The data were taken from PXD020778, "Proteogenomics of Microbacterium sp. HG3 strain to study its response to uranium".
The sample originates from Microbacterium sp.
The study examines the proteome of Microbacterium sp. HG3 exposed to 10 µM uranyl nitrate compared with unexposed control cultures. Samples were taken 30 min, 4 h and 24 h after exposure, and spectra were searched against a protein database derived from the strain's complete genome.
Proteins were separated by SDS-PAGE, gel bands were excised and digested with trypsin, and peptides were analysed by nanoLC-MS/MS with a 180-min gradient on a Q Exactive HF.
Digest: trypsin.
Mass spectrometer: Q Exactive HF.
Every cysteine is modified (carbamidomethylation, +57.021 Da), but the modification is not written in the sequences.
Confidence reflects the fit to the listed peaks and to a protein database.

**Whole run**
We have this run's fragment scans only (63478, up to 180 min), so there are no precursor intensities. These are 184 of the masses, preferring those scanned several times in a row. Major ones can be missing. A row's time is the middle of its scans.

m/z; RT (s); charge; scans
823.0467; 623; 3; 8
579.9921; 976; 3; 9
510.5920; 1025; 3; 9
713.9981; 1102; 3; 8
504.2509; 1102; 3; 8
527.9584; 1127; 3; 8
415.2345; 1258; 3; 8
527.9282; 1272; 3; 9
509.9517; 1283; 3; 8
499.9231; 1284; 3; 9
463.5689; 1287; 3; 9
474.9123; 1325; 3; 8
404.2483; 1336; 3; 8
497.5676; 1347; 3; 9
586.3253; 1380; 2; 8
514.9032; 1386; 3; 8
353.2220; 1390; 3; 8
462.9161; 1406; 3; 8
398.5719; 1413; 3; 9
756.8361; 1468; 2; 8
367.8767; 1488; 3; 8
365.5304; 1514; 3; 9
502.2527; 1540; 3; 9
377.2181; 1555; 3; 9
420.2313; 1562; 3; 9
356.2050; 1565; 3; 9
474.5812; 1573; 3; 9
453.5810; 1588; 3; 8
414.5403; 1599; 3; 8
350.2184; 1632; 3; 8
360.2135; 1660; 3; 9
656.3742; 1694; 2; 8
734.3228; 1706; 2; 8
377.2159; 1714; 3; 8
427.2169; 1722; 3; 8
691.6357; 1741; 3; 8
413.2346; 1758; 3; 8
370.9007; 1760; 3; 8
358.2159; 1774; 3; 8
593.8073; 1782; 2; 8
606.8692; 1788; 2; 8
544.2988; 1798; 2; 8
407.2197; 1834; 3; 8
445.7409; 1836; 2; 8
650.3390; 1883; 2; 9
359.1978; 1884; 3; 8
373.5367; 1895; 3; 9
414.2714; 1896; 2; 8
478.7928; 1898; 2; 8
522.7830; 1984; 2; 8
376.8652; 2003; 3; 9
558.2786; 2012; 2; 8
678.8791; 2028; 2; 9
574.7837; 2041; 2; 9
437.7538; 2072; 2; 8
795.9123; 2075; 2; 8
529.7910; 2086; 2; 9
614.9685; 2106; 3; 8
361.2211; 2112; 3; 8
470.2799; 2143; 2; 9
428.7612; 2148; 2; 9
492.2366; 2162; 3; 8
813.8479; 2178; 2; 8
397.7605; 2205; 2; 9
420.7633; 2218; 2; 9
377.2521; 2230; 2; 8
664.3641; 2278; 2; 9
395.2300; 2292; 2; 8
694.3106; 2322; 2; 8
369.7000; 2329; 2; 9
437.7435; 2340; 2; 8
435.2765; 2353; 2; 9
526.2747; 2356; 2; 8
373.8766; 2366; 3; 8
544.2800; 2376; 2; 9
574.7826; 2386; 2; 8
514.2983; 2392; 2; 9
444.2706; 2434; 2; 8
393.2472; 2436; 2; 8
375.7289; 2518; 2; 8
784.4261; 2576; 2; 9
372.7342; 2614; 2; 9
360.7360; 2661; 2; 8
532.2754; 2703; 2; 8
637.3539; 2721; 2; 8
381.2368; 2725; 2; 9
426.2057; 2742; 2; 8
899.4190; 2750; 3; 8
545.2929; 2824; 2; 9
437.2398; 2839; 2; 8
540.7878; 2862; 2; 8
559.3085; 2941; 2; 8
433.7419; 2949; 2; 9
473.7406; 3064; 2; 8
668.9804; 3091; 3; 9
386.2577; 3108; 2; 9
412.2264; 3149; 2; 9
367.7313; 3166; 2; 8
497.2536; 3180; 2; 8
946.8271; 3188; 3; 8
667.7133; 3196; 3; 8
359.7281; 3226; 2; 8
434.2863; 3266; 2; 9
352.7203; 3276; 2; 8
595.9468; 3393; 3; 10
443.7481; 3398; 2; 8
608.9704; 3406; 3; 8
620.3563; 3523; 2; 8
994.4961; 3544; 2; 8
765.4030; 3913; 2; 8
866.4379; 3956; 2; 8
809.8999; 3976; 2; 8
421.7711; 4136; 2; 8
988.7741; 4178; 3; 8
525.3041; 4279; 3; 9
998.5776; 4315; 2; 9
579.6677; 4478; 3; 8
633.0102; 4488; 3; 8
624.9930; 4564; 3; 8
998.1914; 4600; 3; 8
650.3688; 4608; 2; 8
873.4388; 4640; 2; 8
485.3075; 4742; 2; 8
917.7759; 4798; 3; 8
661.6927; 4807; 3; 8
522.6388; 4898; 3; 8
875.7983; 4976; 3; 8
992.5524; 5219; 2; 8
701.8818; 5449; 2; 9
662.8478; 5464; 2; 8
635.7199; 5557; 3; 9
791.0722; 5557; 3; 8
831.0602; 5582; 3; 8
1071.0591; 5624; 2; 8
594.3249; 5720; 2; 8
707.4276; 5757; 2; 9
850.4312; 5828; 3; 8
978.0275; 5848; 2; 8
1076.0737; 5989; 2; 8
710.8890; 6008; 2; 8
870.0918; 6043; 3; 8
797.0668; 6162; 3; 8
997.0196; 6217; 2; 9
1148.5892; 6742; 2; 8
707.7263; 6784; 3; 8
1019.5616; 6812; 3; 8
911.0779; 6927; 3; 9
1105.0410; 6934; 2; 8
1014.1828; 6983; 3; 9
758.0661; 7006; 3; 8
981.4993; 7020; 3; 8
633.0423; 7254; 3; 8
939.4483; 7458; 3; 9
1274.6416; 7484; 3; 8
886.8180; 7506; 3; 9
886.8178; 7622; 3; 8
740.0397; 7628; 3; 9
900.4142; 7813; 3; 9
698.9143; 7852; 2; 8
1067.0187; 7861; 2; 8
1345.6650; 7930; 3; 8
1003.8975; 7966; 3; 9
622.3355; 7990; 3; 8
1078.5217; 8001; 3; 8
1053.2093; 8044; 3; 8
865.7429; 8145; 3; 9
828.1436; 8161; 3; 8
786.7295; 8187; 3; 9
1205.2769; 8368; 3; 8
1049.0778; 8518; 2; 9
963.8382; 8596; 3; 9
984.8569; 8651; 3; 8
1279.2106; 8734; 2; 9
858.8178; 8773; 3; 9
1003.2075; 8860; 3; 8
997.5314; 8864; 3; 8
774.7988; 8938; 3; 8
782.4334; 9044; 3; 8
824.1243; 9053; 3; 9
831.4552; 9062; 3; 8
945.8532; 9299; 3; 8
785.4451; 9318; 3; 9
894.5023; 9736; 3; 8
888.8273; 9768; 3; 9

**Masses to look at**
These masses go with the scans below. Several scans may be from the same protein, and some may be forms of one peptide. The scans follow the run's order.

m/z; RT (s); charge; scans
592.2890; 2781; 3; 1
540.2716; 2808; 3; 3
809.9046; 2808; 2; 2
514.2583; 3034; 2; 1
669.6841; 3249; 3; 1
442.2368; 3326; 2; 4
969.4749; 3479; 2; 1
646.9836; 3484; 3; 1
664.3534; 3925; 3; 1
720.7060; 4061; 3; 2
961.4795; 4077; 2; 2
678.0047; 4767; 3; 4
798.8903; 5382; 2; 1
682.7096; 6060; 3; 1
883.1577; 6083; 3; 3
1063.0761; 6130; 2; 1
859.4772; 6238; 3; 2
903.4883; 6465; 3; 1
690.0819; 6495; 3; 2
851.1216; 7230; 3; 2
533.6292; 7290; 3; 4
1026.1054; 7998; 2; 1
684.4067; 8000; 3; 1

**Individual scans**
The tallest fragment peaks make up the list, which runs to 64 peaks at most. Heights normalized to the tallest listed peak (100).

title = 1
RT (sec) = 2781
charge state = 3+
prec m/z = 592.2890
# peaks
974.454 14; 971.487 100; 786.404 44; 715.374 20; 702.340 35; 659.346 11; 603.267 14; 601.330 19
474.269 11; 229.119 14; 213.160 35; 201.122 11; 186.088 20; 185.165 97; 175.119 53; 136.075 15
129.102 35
Candidates:
1. REWMVVEEGNAEAVR, 0.90
Labelled peaks: 175.12 y1, 474.27 y4, 603.27 b4, 659.35 y6, 702.34 b5, 974.45 y9

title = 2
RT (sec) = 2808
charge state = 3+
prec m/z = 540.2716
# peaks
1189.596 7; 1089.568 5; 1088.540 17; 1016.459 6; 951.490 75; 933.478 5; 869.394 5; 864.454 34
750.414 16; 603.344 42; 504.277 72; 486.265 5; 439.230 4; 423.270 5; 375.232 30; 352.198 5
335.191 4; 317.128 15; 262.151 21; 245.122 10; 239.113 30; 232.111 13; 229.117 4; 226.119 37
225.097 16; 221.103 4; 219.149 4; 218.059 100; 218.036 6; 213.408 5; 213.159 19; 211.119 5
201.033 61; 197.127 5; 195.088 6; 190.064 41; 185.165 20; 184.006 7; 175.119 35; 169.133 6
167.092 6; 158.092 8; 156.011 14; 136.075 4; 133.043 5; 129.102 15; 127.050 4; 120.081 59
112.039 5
Candidates:
1. GCVLTHSNFVELSR, 0.99
Labelled peaks: 120.08 immonium F, 133.04 immonium C(cam), 158.09 y1-NH3, 175.12 y1, 185.17 int VL-CO, 190.06 a2, 211.12 int TH-CO, 213.16 int VL, 218.06 b2, 221.10 int TH-H2O, 225.10 int HS, 229.12 int VE, 239.11 int TH, 245.12 y2-NH3, 262.15 y2, 317.13 b3, 352.20 int LTH, 375.23 y3, 439.23 int LTHS, 486.27 y4-H2O, 504.28 y4, 603.34 y5, 750.41 y6, 864.45 y7, 869.39 b8, 933.48 y8-H2O, 951.49 y8, 1016.46 b9, 1088.54 y9, 1189.60 y10

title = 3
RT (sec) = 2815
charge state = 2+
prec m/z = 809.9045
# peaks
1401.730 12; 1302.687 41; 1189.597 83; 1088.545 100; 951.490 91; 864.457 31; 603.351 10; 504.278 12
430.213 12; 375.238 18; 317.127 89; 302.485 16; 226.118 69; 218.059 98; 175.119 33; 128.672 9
Same neutral mass as scan 2, at another charge and at about the same time. Recurring here: scan 2's y1, y3, y4, y5, y7, y8, y9 and y10.
Candidates:
1. GCVLTHSNFVELSR, 0.99
Labelled peaks: 175.12 y1, 218.06 b2, 317.13 b3, 375.24 y3, 430.21 b4, 504.28 y4, 603.35 y5, 864.46 y7, 951.49 y8, 1088.55 y9, 1189.60 y10, 1302.69 y11, 1401.73 y12

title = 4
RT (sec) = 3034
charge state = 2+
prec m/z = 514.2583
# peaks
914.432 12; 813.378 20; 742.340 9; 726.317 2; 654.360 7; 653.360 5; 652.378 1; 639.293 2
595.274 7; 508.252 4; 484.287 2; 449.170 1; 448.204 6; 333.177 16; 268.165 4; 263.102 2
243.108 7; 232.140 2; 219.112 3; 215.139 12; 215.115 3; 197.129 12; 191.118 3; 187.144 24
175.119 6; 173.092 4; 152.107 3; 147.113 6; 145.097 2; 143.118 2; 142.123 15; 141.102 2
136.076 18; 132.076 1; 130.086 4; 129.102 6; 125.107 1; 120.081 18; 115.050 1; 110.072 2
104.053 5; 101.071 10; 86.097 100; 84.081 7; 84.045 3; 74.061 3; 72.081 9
Candidates:
1. ITAFFDGEK, 0.99
Labelled peaks: 74.06 immonium T, 84.05 immonium E-H2O, 84.08 immonium K-NH3, 86.10 immonium L/I, 120.08 immonium F, 129.10 y1-H2O, 130.09 y1-NH3, 145.10 int TA-CO, 147.11 y1, 173.09 int TA, 187.14 a2, 191.12 int AF-CO, 197.13 b2-H2O, 215.14 b2, 219.11 int AF, 263.10 int FD, 268.17 b3-H2O, 333.18 y3, 448.20 y4, 449.17 int FDGE, 595.27 y5, 742.34 y6, 813.38 y7, 914.43 y8

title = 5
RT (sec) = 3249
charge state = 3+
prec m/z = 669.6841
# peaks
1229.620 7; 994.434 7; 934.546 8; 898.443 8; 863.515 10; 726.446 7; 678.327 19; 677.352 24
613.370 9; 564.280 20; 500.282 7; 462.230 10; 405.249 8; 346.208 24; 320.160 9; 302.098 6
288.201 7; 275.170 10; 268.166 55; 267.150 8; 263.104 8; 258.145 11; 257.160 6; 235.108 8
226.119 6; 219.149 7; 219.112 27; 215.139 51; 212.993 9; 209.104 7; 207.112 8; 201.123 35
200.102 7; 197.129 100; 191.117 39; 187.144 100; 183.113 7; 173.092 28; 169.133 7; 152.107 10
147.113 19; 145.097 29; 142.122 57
Candidates:
1. ITAFFDGEKAHILAM(ox)AQK, 0.90
Labelled peaks: 145.10 int TA-CO, 147.11 y1, 173.09 int TA, 187.14 a2, 191.12 int AF-CO, 197.13 b2-H2O, 200.10 int AQ, 209.10 int AH, 215.14 b2, 219.11 int AF, 235.11 int FD-CO, 257.16 y2-H2O, 258.15 y2-NH3, 263.10 int FD, 268.17 b3-H2O, 275.17 y2, 302.10 int DGE, 320.16 int TAF, 346.21 y3, 500.28 y5-CH4SO, 564.28 y5, 613.37 y6-CH4SO, 726.45 y7-CH4SO, 934.55 y9-CH4SO

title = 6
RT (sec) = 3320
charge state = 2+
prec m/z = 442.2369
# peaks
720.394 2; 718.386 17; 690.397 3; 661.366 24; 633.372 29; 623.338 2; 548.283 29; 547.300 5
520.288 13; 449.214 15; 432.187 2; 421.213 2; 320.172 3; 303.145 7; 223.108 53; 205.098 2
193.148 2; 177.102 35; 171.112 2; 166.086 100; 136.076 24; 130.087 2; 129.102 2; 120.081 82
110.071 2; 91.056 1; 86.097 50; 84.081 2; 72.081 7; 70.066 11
Candidates:
1. YREVIGF, 0.99
Labelled peaks: 72.08 immonium V, 86.10 immonium L/I, 120.08 immonium F, 136.08 immonium Y, 166.09 y1, 171.11 int IG, 205.10 y2-H2O, 223.11 y2, 303.15 b2-NH3, 320.17 b2, 432.19 b3-NH3, 449.21 b3, 520.29 a4, 548.28 b4, 633.37 a5, 661.37 b5, 690.40 a6, 718.39 b6

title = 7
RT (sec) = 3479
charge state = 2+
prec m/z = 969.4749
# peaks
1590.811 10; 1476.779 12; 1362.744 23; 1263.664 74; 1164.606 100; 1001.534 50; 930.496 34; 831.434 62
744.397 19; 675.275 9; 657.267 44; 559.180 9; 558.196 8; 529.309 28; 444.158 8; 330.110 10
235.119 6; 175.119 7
Candidates:
1. EAM(ox)GGNVVYAVSGSAPLGSR, 0.99
Labelled peaks: 175.12 y1, 330.11 b3-H2O, 444.16 b5-H2O, 529.31 y5, 558.20 b6-H2O, 559.18 b6-NH3, 657.27 b7-H2O, 675.28 b7, 744.40 y8, 831.43 y9, 930.50 y10, 1001.53 y11, 1164.61 y12, 1263.66 y13, 1362.74 y14, 1476.78 y15, 1590.81 y17

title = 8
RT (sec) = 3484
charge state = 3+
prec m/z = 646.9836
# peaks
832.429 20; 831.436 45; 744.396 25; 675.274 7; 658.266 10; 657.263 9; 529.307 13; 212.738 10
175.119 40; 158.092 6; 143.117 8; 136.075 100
Candidates:
1. EAM(ox)GGNVVYAVSGSAPLGSR picked at isotope +1, 0.90
Labelled peaks: 136.08 immonium Y, 158.09 y1-NH3, 175.12 y1, 529.31 y5, 657.26 b7-H2O, 658.27 b7-H2O M+1, 675.27 b7, 744.40 y8, 831.44 y9

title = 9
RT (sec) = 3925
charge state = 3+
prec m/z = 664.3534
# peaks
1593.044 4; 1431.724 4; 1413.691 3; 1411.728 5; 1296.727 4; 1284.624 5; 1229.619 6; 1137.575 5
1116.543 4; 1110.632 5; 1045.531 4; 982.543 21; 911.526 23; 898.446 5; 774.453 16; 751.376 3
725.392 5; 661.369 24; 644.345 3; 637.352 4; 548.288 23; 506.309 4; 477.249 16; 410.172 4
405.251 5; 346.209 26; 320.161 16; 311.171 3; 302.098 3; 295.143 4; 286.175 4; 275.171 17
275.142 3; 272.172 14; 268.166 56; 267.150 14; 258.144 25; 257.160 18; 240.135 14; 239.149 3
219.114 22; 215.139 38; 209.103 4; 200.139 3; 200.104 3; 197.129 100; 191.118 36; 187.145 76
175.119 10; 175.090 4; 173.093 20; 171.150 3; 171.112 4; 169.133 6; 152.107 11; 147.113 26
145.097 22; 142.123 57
Relative to scan 5, this peptide measures about 15.99 Da lighter. Recurring here: that scan's b2, y1, y2 and y3. Shifted by that mass: that scan's y5 to 548.29.
Candidates:
1. ITAFFDGEKAHILAMAQK, 0.99
Labelled peaks: 145.10 int TA-CO, 147.11 y1, 173.09 int TA, 187.15 a2, 191.12 int AF-CO, 197.13 b2-H2O, 200.10 int AQ, 200.14 int KA, 209.10 int AH, 215.14 b2, 219.11 int AF, 257.16 y2-H2O, 258.14 y2-NH3, 267.15 int FF-CO, 268.17 b3-H2O, 275.17 y2, 286.18 b3, 295.14 int FF, 302.10 int DGE, 320.16 int TAF, 346.21 y3, 410.17 int FFD, 477.25 y4, 548.29 y5, 644.35 y6-NH3, 661.37 y6, 774.45 y7, 911.53 y8, 982.54 y9, 1110.63 y10, 1296.73 y12, 1411.73 y13

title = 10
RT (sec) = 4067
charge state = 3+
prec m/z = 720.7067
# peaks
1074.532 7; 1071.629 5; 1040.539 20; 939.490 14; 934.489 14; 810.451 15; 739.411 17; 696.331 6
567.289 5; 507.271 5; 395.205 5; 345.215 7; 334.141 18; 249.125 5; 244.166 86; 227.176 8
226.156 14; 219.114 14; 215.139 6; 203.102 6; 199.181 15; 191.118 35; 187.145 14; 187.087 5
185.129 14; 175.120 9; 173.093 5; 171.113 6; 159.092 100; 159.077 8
Candidates:
1. KFTILDSEWTEASGHLTPK, 0.90
Labelled peaks: 159.08 int AS, 159.09 immonium W, 187.15 int TI-CO, 199.18 int IL-CO, 215.14 int TI, 226.16 y2-H2O, 227.18 int IL, 244.17 y2, 249.13 int FT, 345.22 y3, 395.21 int SGHL, 739.41 y7, 810.45 y8, 934.49 b8, 939.49 y9, 1040.54 y10

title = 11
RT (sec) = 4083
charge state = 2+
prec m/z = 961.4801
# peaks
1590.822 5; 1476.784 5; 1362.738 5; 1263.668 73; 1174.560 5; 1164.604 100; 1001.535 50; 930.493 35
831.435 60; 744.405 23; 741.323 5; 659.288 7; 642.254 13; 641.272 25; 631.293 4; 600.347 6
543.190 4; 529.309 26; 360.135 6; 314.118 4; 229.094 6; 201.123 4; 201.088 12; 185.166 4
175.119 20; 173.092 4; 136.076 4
Relative to scan 7, the neutral mass is about 15.99 Da lighter. Shared peaks include that scan's y9, y10, y11, y12, y13, y14, y15 and y17. Shifted by that mass: scan 7's b7 to 659.29.
Candidates:
1. EAMGGNVVYAVSGSAPLGSR, 0.99
Labelled peaks: 136.08 immonium Y, 173.09 a2, 175.12 y1, 201.09 b2, 229.09 int GGN, 314.12 b3-H2O, 360.14 int MGGN, 529.31 y5, 543.19 b6-NH3, 600.35 y6, 641.27 b7-H2O, 642.25 b7-NH3, 659.29 b7, 741.32 b8-NH3, 744.41 y8, 831.44 y9, 930.49 y10, 1001.54 y11, 1164.60 y12, 1263.67 y13, 1362.74 y14, 1476.78 y15, 1590.82 y17

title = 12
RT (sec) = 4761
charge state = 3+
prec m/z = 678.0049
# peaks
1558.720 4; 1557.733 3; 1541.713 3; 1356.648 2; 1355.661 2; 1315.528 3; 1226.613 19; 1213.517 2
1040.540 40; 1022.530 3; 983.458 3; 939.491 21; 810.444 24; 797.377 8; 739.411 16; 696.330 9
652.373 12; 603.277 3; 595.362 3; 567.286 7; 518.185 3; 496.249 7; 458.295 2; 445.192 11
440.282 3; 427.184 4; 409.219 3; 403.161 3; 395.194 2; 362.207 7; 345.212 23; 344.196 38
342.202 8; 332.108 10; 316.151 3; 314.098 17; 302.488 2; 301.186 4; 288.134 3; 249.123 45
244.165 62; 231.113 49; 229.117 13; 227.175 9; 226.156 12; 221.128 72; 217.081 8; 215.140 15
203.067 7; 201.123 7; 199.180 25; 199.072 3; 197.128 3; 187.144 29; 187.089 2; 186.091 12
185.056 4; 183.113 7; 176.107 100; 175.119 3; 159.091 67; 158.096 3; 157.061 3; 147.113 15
Relative to scan 10, the neutral mass is about 128.11 Da lighter. Recurring here: that scan's y2, y3, y7, y8, y9 and y10.
Candidates:
1. FTILDSEWTEASGHLTPK, 0.99
Labelled peaks: 147.11 y1, 159.09 immonium W, 185.06 int DS-H2O, 187.14 int TI-CO, 197.13 int TI-H2O, 199.07 int SE-H2O, 199.18 int IL-CO, 201.12 int LD-CO, 203.07 int DS, 215.14 int TI, 217.08 int SE, 221.13 a2, 226.16 y2-H2O, 227.18 int IL, 229.12 int LD, 231.11 b2-H2O, 244.17 y2, 249.12 b2, 288.13 int WT, 314.10 int DSE-H2O, 316.15 int LDS, 332.11 int DSE, 342.20 int ILD, 344.20 b3-H2O, 345.21 y3, 362.21 b3, 403.16 int SEW, 409.22 int GHLT, 440.28 y4-H2O, 445.19 int LDSE, 458.30 y4, 518.19 int DSEW, 595.36 y5, 652.37 y6, 739.41 y7, 810.44 y8, 939.49 y9, 1022.53 y10-H2O, 1040.54 y10, 1226.61 y11, 1355.66 y12, 1557.73 y14

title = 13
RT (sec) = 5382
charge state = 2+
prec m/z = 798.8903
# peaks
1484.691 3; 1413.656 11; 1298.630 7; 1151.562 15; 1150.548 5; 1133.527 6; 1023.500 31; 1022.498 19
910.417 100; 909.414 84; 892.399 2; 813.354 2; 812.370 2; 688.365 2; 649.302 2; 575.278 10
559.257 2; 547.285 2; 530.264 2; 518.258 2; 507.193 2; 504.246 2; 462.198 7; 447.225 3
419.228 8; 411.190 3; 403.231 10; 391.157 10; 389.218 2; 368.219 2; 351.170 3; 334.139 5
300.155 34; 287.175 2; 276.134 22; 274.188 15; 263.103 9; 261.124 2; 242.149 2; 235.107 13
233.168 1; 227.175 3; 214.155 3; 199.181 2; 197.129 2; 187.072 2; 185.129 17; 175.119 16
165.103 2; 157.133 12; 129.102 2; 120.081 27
Candidates:
1. IADFQLPYMDEVR, 0.99
Labelled peaks: 120.08 immonium F, 157.13 a2, 175.12 y1, 185.13 b2, 187.07 int AD, 214.16 int QL-CO, 235.11 int DF-CO, 242.15 int QL, 261.12 int PY, 263.10 int DF, 274.19 y2, 276.13 int FQ, 300.16 b3, 334.14 int ADF, 389.22 int FQL, 403.23 y3, 419.23 a4, 447.23 b4, 462.20 int ADFQ, 504.25 int DFQL, 507.19 int PYMD, 518.26 y4, 547.29 a5, 575.28 b5, 649.30 y5, 688.37 b6, 812.37 y6, 892.40 y7-NH3, 909.41 y7, 1022.50 y8, 1133.53 y9-NH3, 1150.55 y9

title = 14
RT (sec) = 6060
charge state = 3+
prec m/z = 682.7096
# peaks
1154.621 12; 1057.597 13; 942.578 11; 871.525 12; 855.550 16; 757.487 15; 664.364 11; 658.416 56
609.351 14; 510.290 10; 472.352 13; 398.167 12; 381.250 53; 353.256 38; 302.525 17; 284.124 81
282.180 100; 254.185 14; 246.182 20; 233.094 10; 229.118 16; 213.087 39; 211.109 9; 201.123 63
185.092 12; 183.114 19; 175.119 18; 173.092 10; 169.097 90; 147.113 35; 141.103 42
Candidates:
1. EVPAIVPADPDANVADLLVK, 0.99
Labelled peaks: 147.11 y1, 201.12 a2, 211.11 b2-H2O, 229.12 b2, 246.18 y2, 282.18 int PAI, 284.12 int PAD, 381.25 int VPAI, 398.17 int PDAN, 472.35 y4, 510.29 b5, 609.35 b6, 658.42 y6, 757.49 y7, 871.53 y8, 942.58 y9, 1057.60 y10, 1154.62 y11

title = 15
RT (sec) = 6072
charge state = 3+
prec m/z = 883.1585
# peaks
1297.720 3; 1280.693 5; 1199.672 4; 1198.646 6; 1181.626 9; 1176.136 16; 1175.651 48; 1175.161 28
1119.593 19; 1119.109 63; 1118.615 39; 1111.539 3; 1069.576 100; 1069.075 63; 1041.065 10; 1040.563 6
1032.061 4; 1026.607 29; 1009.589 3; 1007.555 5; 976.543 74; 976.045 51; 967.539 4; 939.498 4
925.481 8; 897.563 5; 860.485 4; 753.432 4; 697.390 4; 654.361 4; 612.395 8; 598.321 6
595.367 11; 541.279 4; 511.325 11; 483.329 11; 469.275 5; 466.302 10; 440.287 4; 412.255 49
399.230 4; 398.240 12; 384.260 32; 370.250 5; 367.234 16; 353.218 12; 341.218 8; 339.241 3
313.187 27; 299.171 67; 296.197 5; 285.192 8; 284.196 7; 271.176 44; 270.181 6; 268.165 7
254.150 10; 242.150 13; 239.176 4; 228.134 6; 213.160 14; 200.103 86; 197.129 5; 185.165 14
Candidates:
1. GAAVLVGEPGSWLLVGDETAIPAIRR, 0.90
Labelled peaks: 185.17 int VL-CO, 200.10 b3, 213.16 int VL, 242.15 int AAV, 270.18 int LVG, 271.18 a4, 284.20 int AVL, 299.17 b4, 353.22 int AIPA, 384.26 a5, 412.26 b5, 483.33 a6, 511.33 b6, 541.28 int PGSWL, 595.37 y5-NH3, 612.40 y5, 654.36 int PGSWLL, 697.39 b8, 897.56 y8, 967.54 y18-NH3²⁺, 976.05 y18²⁺, 976.54 y18²⁺ M+1, 1009.59 y9-NH3, 1026.61 y9, 1032.06 y19-NH3²⁺, 1040.56 y19²⁺, 1041.07 y19²⁺ M+1, 1069.08 y20²⁺, 1069.58 y20²⁺ M+1, 1118.62 y21²⁺, 1119.11 y21²⁺ M+1, 1175.16 y22²⁺, 1181.63 y11-NH3, 1198.65 y11, 1280.69 y12-NH3, 1297.72 y12

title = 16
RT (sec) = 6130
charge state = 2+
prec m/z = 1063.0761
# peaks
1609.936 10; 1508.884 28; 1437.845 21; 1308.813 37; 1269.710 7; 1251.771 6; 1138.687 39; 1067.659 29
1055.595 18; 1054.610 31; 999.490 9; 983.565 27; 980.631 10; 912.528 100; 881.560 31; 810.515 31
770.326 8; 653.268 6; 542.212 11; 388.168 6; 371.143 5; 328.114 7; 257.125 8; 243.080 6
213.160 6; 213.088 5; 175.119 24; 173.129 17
Candidates:
1. QMQQTAEGLASVAPILQLAR, 0.99
Labelled peaks: 175.12 y1, 243.08 b2-NH3, 257.13 int QQ, 371.14 b3-NH3, 388.17 b3, 810.52 y7, 881.56 y8, 980.63 y9, 1067.66 y10, 1138.69 y11, 1251.77 y12, 1308.81 y13, 1437.85 y14, 1508.88 y15, 1609.94 y16

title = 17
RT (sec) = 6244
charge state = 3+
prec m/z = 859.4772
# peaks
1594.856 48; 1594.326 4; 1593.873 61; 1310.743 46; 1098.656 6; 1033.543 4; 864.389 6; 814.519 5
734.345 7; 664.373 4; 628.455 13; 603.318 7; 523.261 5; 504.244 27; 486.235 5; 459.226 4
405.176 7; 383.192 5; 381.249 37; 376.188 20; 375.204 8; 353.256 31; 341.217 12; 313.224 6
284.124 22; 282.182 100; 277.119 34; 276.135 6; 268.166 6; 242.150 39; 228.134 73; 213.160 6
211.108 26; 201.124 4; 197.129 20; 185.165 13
Candidates:
1. VQFEVPAIVPADPDANVADLLVKR, 0.90
Labelled peaks: 211.11 b2-NH3, 228.13 b2, 268.17 int VPA, 282.18 int PAI, 284.12 int PAD, 375.20 b3, 376.19 int FEV, 381.25 int VPAI, 383.19 int VPAD, 405.18 int QFE, 486.24 b4-H2O, 504.24 b4, 603.32 b5, 628.46 y5, 814.52 y7, 1098.66 y10, 1310.74 y12, 1593.87 y15

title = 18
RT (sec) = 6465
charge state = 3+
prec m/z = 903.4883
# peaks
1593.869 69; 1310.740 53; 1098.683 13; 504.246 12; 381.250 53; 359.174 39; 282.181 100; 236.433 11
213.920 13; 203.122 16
Candidates:
1. MVQFEVPAIVPADPDANVADLLVKR picked at isotope +1, 0.60
2. something unlisted, 0.40
Labelled peaks: 203.12 a2, 282.18 int PAI, 359.17 b3, 381.25 int VPAI, 504.25 int VQFE, 1098.68 y10, 1310.74 y12, 1593.87 y15

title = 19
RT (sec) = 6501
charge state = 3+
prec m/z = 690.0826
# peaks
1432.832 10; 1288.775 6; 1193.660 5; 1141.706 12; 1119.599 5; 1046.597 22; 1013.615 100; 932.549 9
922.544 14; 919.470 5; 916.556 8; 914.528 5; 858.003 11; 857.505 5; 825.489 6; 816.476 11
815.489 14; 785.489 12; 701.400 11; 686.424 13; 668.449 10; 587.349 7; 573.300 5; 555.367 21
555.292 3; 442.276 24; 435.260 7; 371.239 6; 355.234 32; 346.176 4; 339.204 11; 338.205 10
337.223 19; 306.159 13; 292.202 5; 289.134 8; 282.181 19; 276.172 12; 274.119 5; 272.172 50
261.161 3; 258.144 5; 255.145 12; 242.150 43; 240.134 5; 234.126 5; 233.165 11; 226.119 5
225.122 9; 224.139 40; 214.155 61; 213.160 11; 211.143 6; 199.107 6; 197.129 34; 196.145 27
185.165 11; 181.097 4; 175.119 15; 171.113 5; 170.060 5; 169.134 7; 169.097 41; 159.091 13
Candidates:
1. QLLPALGSFKPTFLLAVPR, 0.99
Labelled peaks: 169.10 int PA, 169.13 int VP-CO, 171.11 int LG, 175.12 y1, 181.10 int PT-H2O, 197.13 int VP, 199.11 int PT, 211.14 int LP, 214.16 a2, 224.14 b2-H2O, 225.12 b2-NH3, 233.17 int FL-CO, 240.13 int LGS-H2O, 242.15 b2, 255.15 y2-NH3, 258.14 int LGS, 261.16 int FL, 272.17 y2, 276.17 int FK, 282.18 int LPA, 337.22 b3-H2O, 338.21 b3-NH3, 339.20 int PALG, 346.18 int PTF, 355.23 b3, 371.24 y3, 435.26 b4-NH3, 442.28 y4, 555.37 y5, 573.30 int PALGSF, 668.45 y6, 857.51 y16²⁺, 916.56 y8, 1013.62 y9, 1141.71 y10, 1288.78 y11, 1432.83 y13

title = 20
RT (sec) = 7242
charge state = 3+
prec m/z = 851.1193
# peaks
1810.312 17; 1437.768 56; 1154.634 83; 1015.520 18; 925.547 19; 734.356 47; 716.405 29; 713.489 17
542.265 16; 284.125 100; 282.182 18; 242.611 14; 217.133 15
Against scan 14, this peptide measures about 505.23 Da heavier. Recurring here: scan 14's y11. Moved by the same mass: scan 14's b2 to 734.36 (b6 here), b5 to 1015.52 (b9 here).
Candidates:
1. MVQFEVPAIVPADPDANVADLLVK, 0.60
2. something unlisted, 0.40
Labelled peaks: 282.18 int PAI, 284.13 int PAD, 734.36 b6, 925.55 y9-NH3, 1015.52 b9, 1154.63 y11, 1437.77 y14

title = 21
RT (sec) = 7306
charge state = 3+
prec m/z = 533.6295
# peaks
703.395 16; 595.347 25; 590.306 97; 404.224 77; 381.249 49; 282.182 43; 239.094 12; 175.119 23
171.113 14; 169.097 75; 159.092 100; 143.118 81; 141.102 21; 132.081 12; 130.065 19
Candidates:
1. AVPAIVVDMLWSAAR, 0.90
Labelled peaks: 141.10 int PA-CO, 143.12 a2, 159.09 immonium W, 169.10 int PA, 171.11 b2, 175.12 y1, 282.18 int PAI, 381.25 int VPAI, 404.22 y4, 590.31 y5, 595.35 int PAIVVD, 703.40 y6

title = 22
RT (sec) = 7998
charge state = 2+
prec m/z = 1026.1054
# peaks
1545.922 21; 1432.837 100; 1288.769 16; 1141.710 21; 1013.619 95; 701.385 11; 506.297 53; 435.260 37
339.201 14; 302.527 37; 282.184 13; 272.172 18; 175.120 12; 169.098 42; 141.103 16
Compared with scan 19, the neutral mass is about 17.03 Da lighter. The peaks in common include that scan's y1, y2, y9, y10, y11 and y13.
Candidates:
1. (pyro)-QLLPALGSFKPTFLLAVPR, 0.85
2. something unlisted, 0.15
Labelled peaks: 141.10 int PA-CO, 169.10 int PA, 175.12 y1, 272.17 y2, 282.18 int LPA, 339.20 int PALG, 435.26 b4, 506.30 b5, 1013.62 y9, 1141.71 y10, 1288.77 y11, 1432.84 y13, 1545.92 y14

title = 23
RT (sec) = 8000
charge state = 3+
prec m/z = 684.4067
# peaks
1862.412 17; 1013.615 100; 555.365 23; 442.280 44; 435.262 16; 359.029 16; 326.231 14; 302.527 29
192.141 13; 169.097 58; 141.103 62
Compared with scan 19, the neutral mass is about 17.03 Da lighter. Shared peaks include scan 19's y4, y5 and y9.
Candidates:
1. (pyro)-QLLPALGSFKPTFLLAVPR, 0.60
2. something unlisted, 0.40
Labelled peaks: 141.10 int PA-CO, 169.10 int PA, 435.26 b4, 442.28 y4, 555.37 y5, 1013.62 y9

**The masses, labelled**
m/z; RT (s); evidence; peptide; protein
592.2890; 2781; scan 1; REWMVVEEGNAEAVR; Flagellar biosynthesis protein (A0ACD4BAH4)
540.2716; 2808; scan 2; GCVLTHSNFVELSR; Acyl-CoA synthetase (A0AAJ5VDP3)
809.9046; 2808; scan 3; GCVLTHSNFVELSR; Acyl-CoA synthetase (A0AAJ5VDP3)
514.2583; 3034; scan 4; ITAFFDGEK; Flagellar biosynthesis protein (A0ACD4BAH4)
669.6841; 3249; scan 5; ITAFFDGEKAHILAM(ox)AQK; Flagellar biosynthesis protein (A0ACD4BAH4)
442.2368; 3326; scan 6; YREVIGF; Flagellar biosynthesis protein (A0ACD4BAH4)
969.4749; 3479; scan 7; EAM(ox)GGNVVYAVSGSAPLGSR; Acyl-CoA synthetase (A0AAJ5VDP3)
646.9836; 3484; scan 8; EAM(ox)GGNVVYAVSGSAPLGSR picked at isotope +1; Acyl-CoA synthetase (A0AAJ5VDP3)
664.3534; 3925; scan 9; ITAFFDGEKAHILAMAQK; Flagellar biosynthesis protein (A0ACD4BAH4)
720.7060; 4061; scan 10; KFTILDSEWTEASGHLTPK; Acyl-CoA synthetase (A0AAJ5VDP3)
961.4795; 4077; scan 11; EAMGGNVVYAVSGSAPLGSR; Acyl-CoA synthetase (A0AAJ5VDP3)
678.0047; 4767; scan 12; FTILDSEWTEASGHLTPK; Acyl-CoA synthetase (A0AAJ5VDP3)
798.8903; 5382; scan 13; IADFQLPYMDEVR; a variant or close relative of Flagellar biosynthesis protein (A0ACD4BAH4)
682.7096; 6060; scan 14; EVPAIVPADPDANVADLLVK; Acyl-CoA synthetase (A0AAJ5VDP3)
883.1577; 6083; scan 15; GAAVLVGEPGSWLLVGDETAIPAIRR; -
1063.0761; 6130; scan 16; QMQQTAEGLASVAPILQLAR; -
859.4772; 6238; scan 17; VQFEVPAIVPADPDANVADLLVKR; Acyl-CoA synthetase (A0AAJ5VDP3)
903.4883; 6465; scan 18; MVQFEVPAIVPADPDANVADLLVKR picked at isotope +1 (uncertain); Acyl-CoA synthetase (A0AAJ5VDP3), if the peptide is right
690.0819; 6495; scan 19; QLLPALGSFKPTFLLAVPR; Acyl-CoA synthetase (A0AAJ5VDP3)
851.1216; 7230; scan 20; MVQFEVPAIVPADPDANVADLLVK (uncertain); Acyl-CoA synthetase (A0AAJ5VDP3), if the peptide is right
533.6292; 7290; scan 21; AVPAIVVDMLWSAAR; Flagellar biosynthesis protein (A0ACD4BAH4)
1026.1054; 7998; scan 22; (pyro)-QLLPALGSFKPTFLLAVPR; Acyl-CoA synthetase (A0AAJ5VDP3)
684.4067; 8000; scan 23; (pyro)-QLLPALGSFKPTFLLAVPR (uncertain); Acyl-CoA synthetase (A0AAJ5VDP3), if the peptide is right

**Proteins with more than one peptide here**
- Scans 1, 4, 5, 6, 9, 13 and 21: 6 peptides of Flagellar biosynthesis protein (NMQ05_08390, A0ACD4BAH4, Microbacterium maritypicum) or of its close relatives.
- Scans 2, 3, 7, 8, 10, 11, 12, 14, 17, 19 and 22: 7 peptides of Acyl-CoA synthetase (PWF71_06360, A0AAJ5VDP3, Microbacterium maritypicum). These scans cover residues 2-25, 195-208, 258-276, 339-358 and 559-577 of its 610 residues. Scans 18, 20 and 23 may belong here too.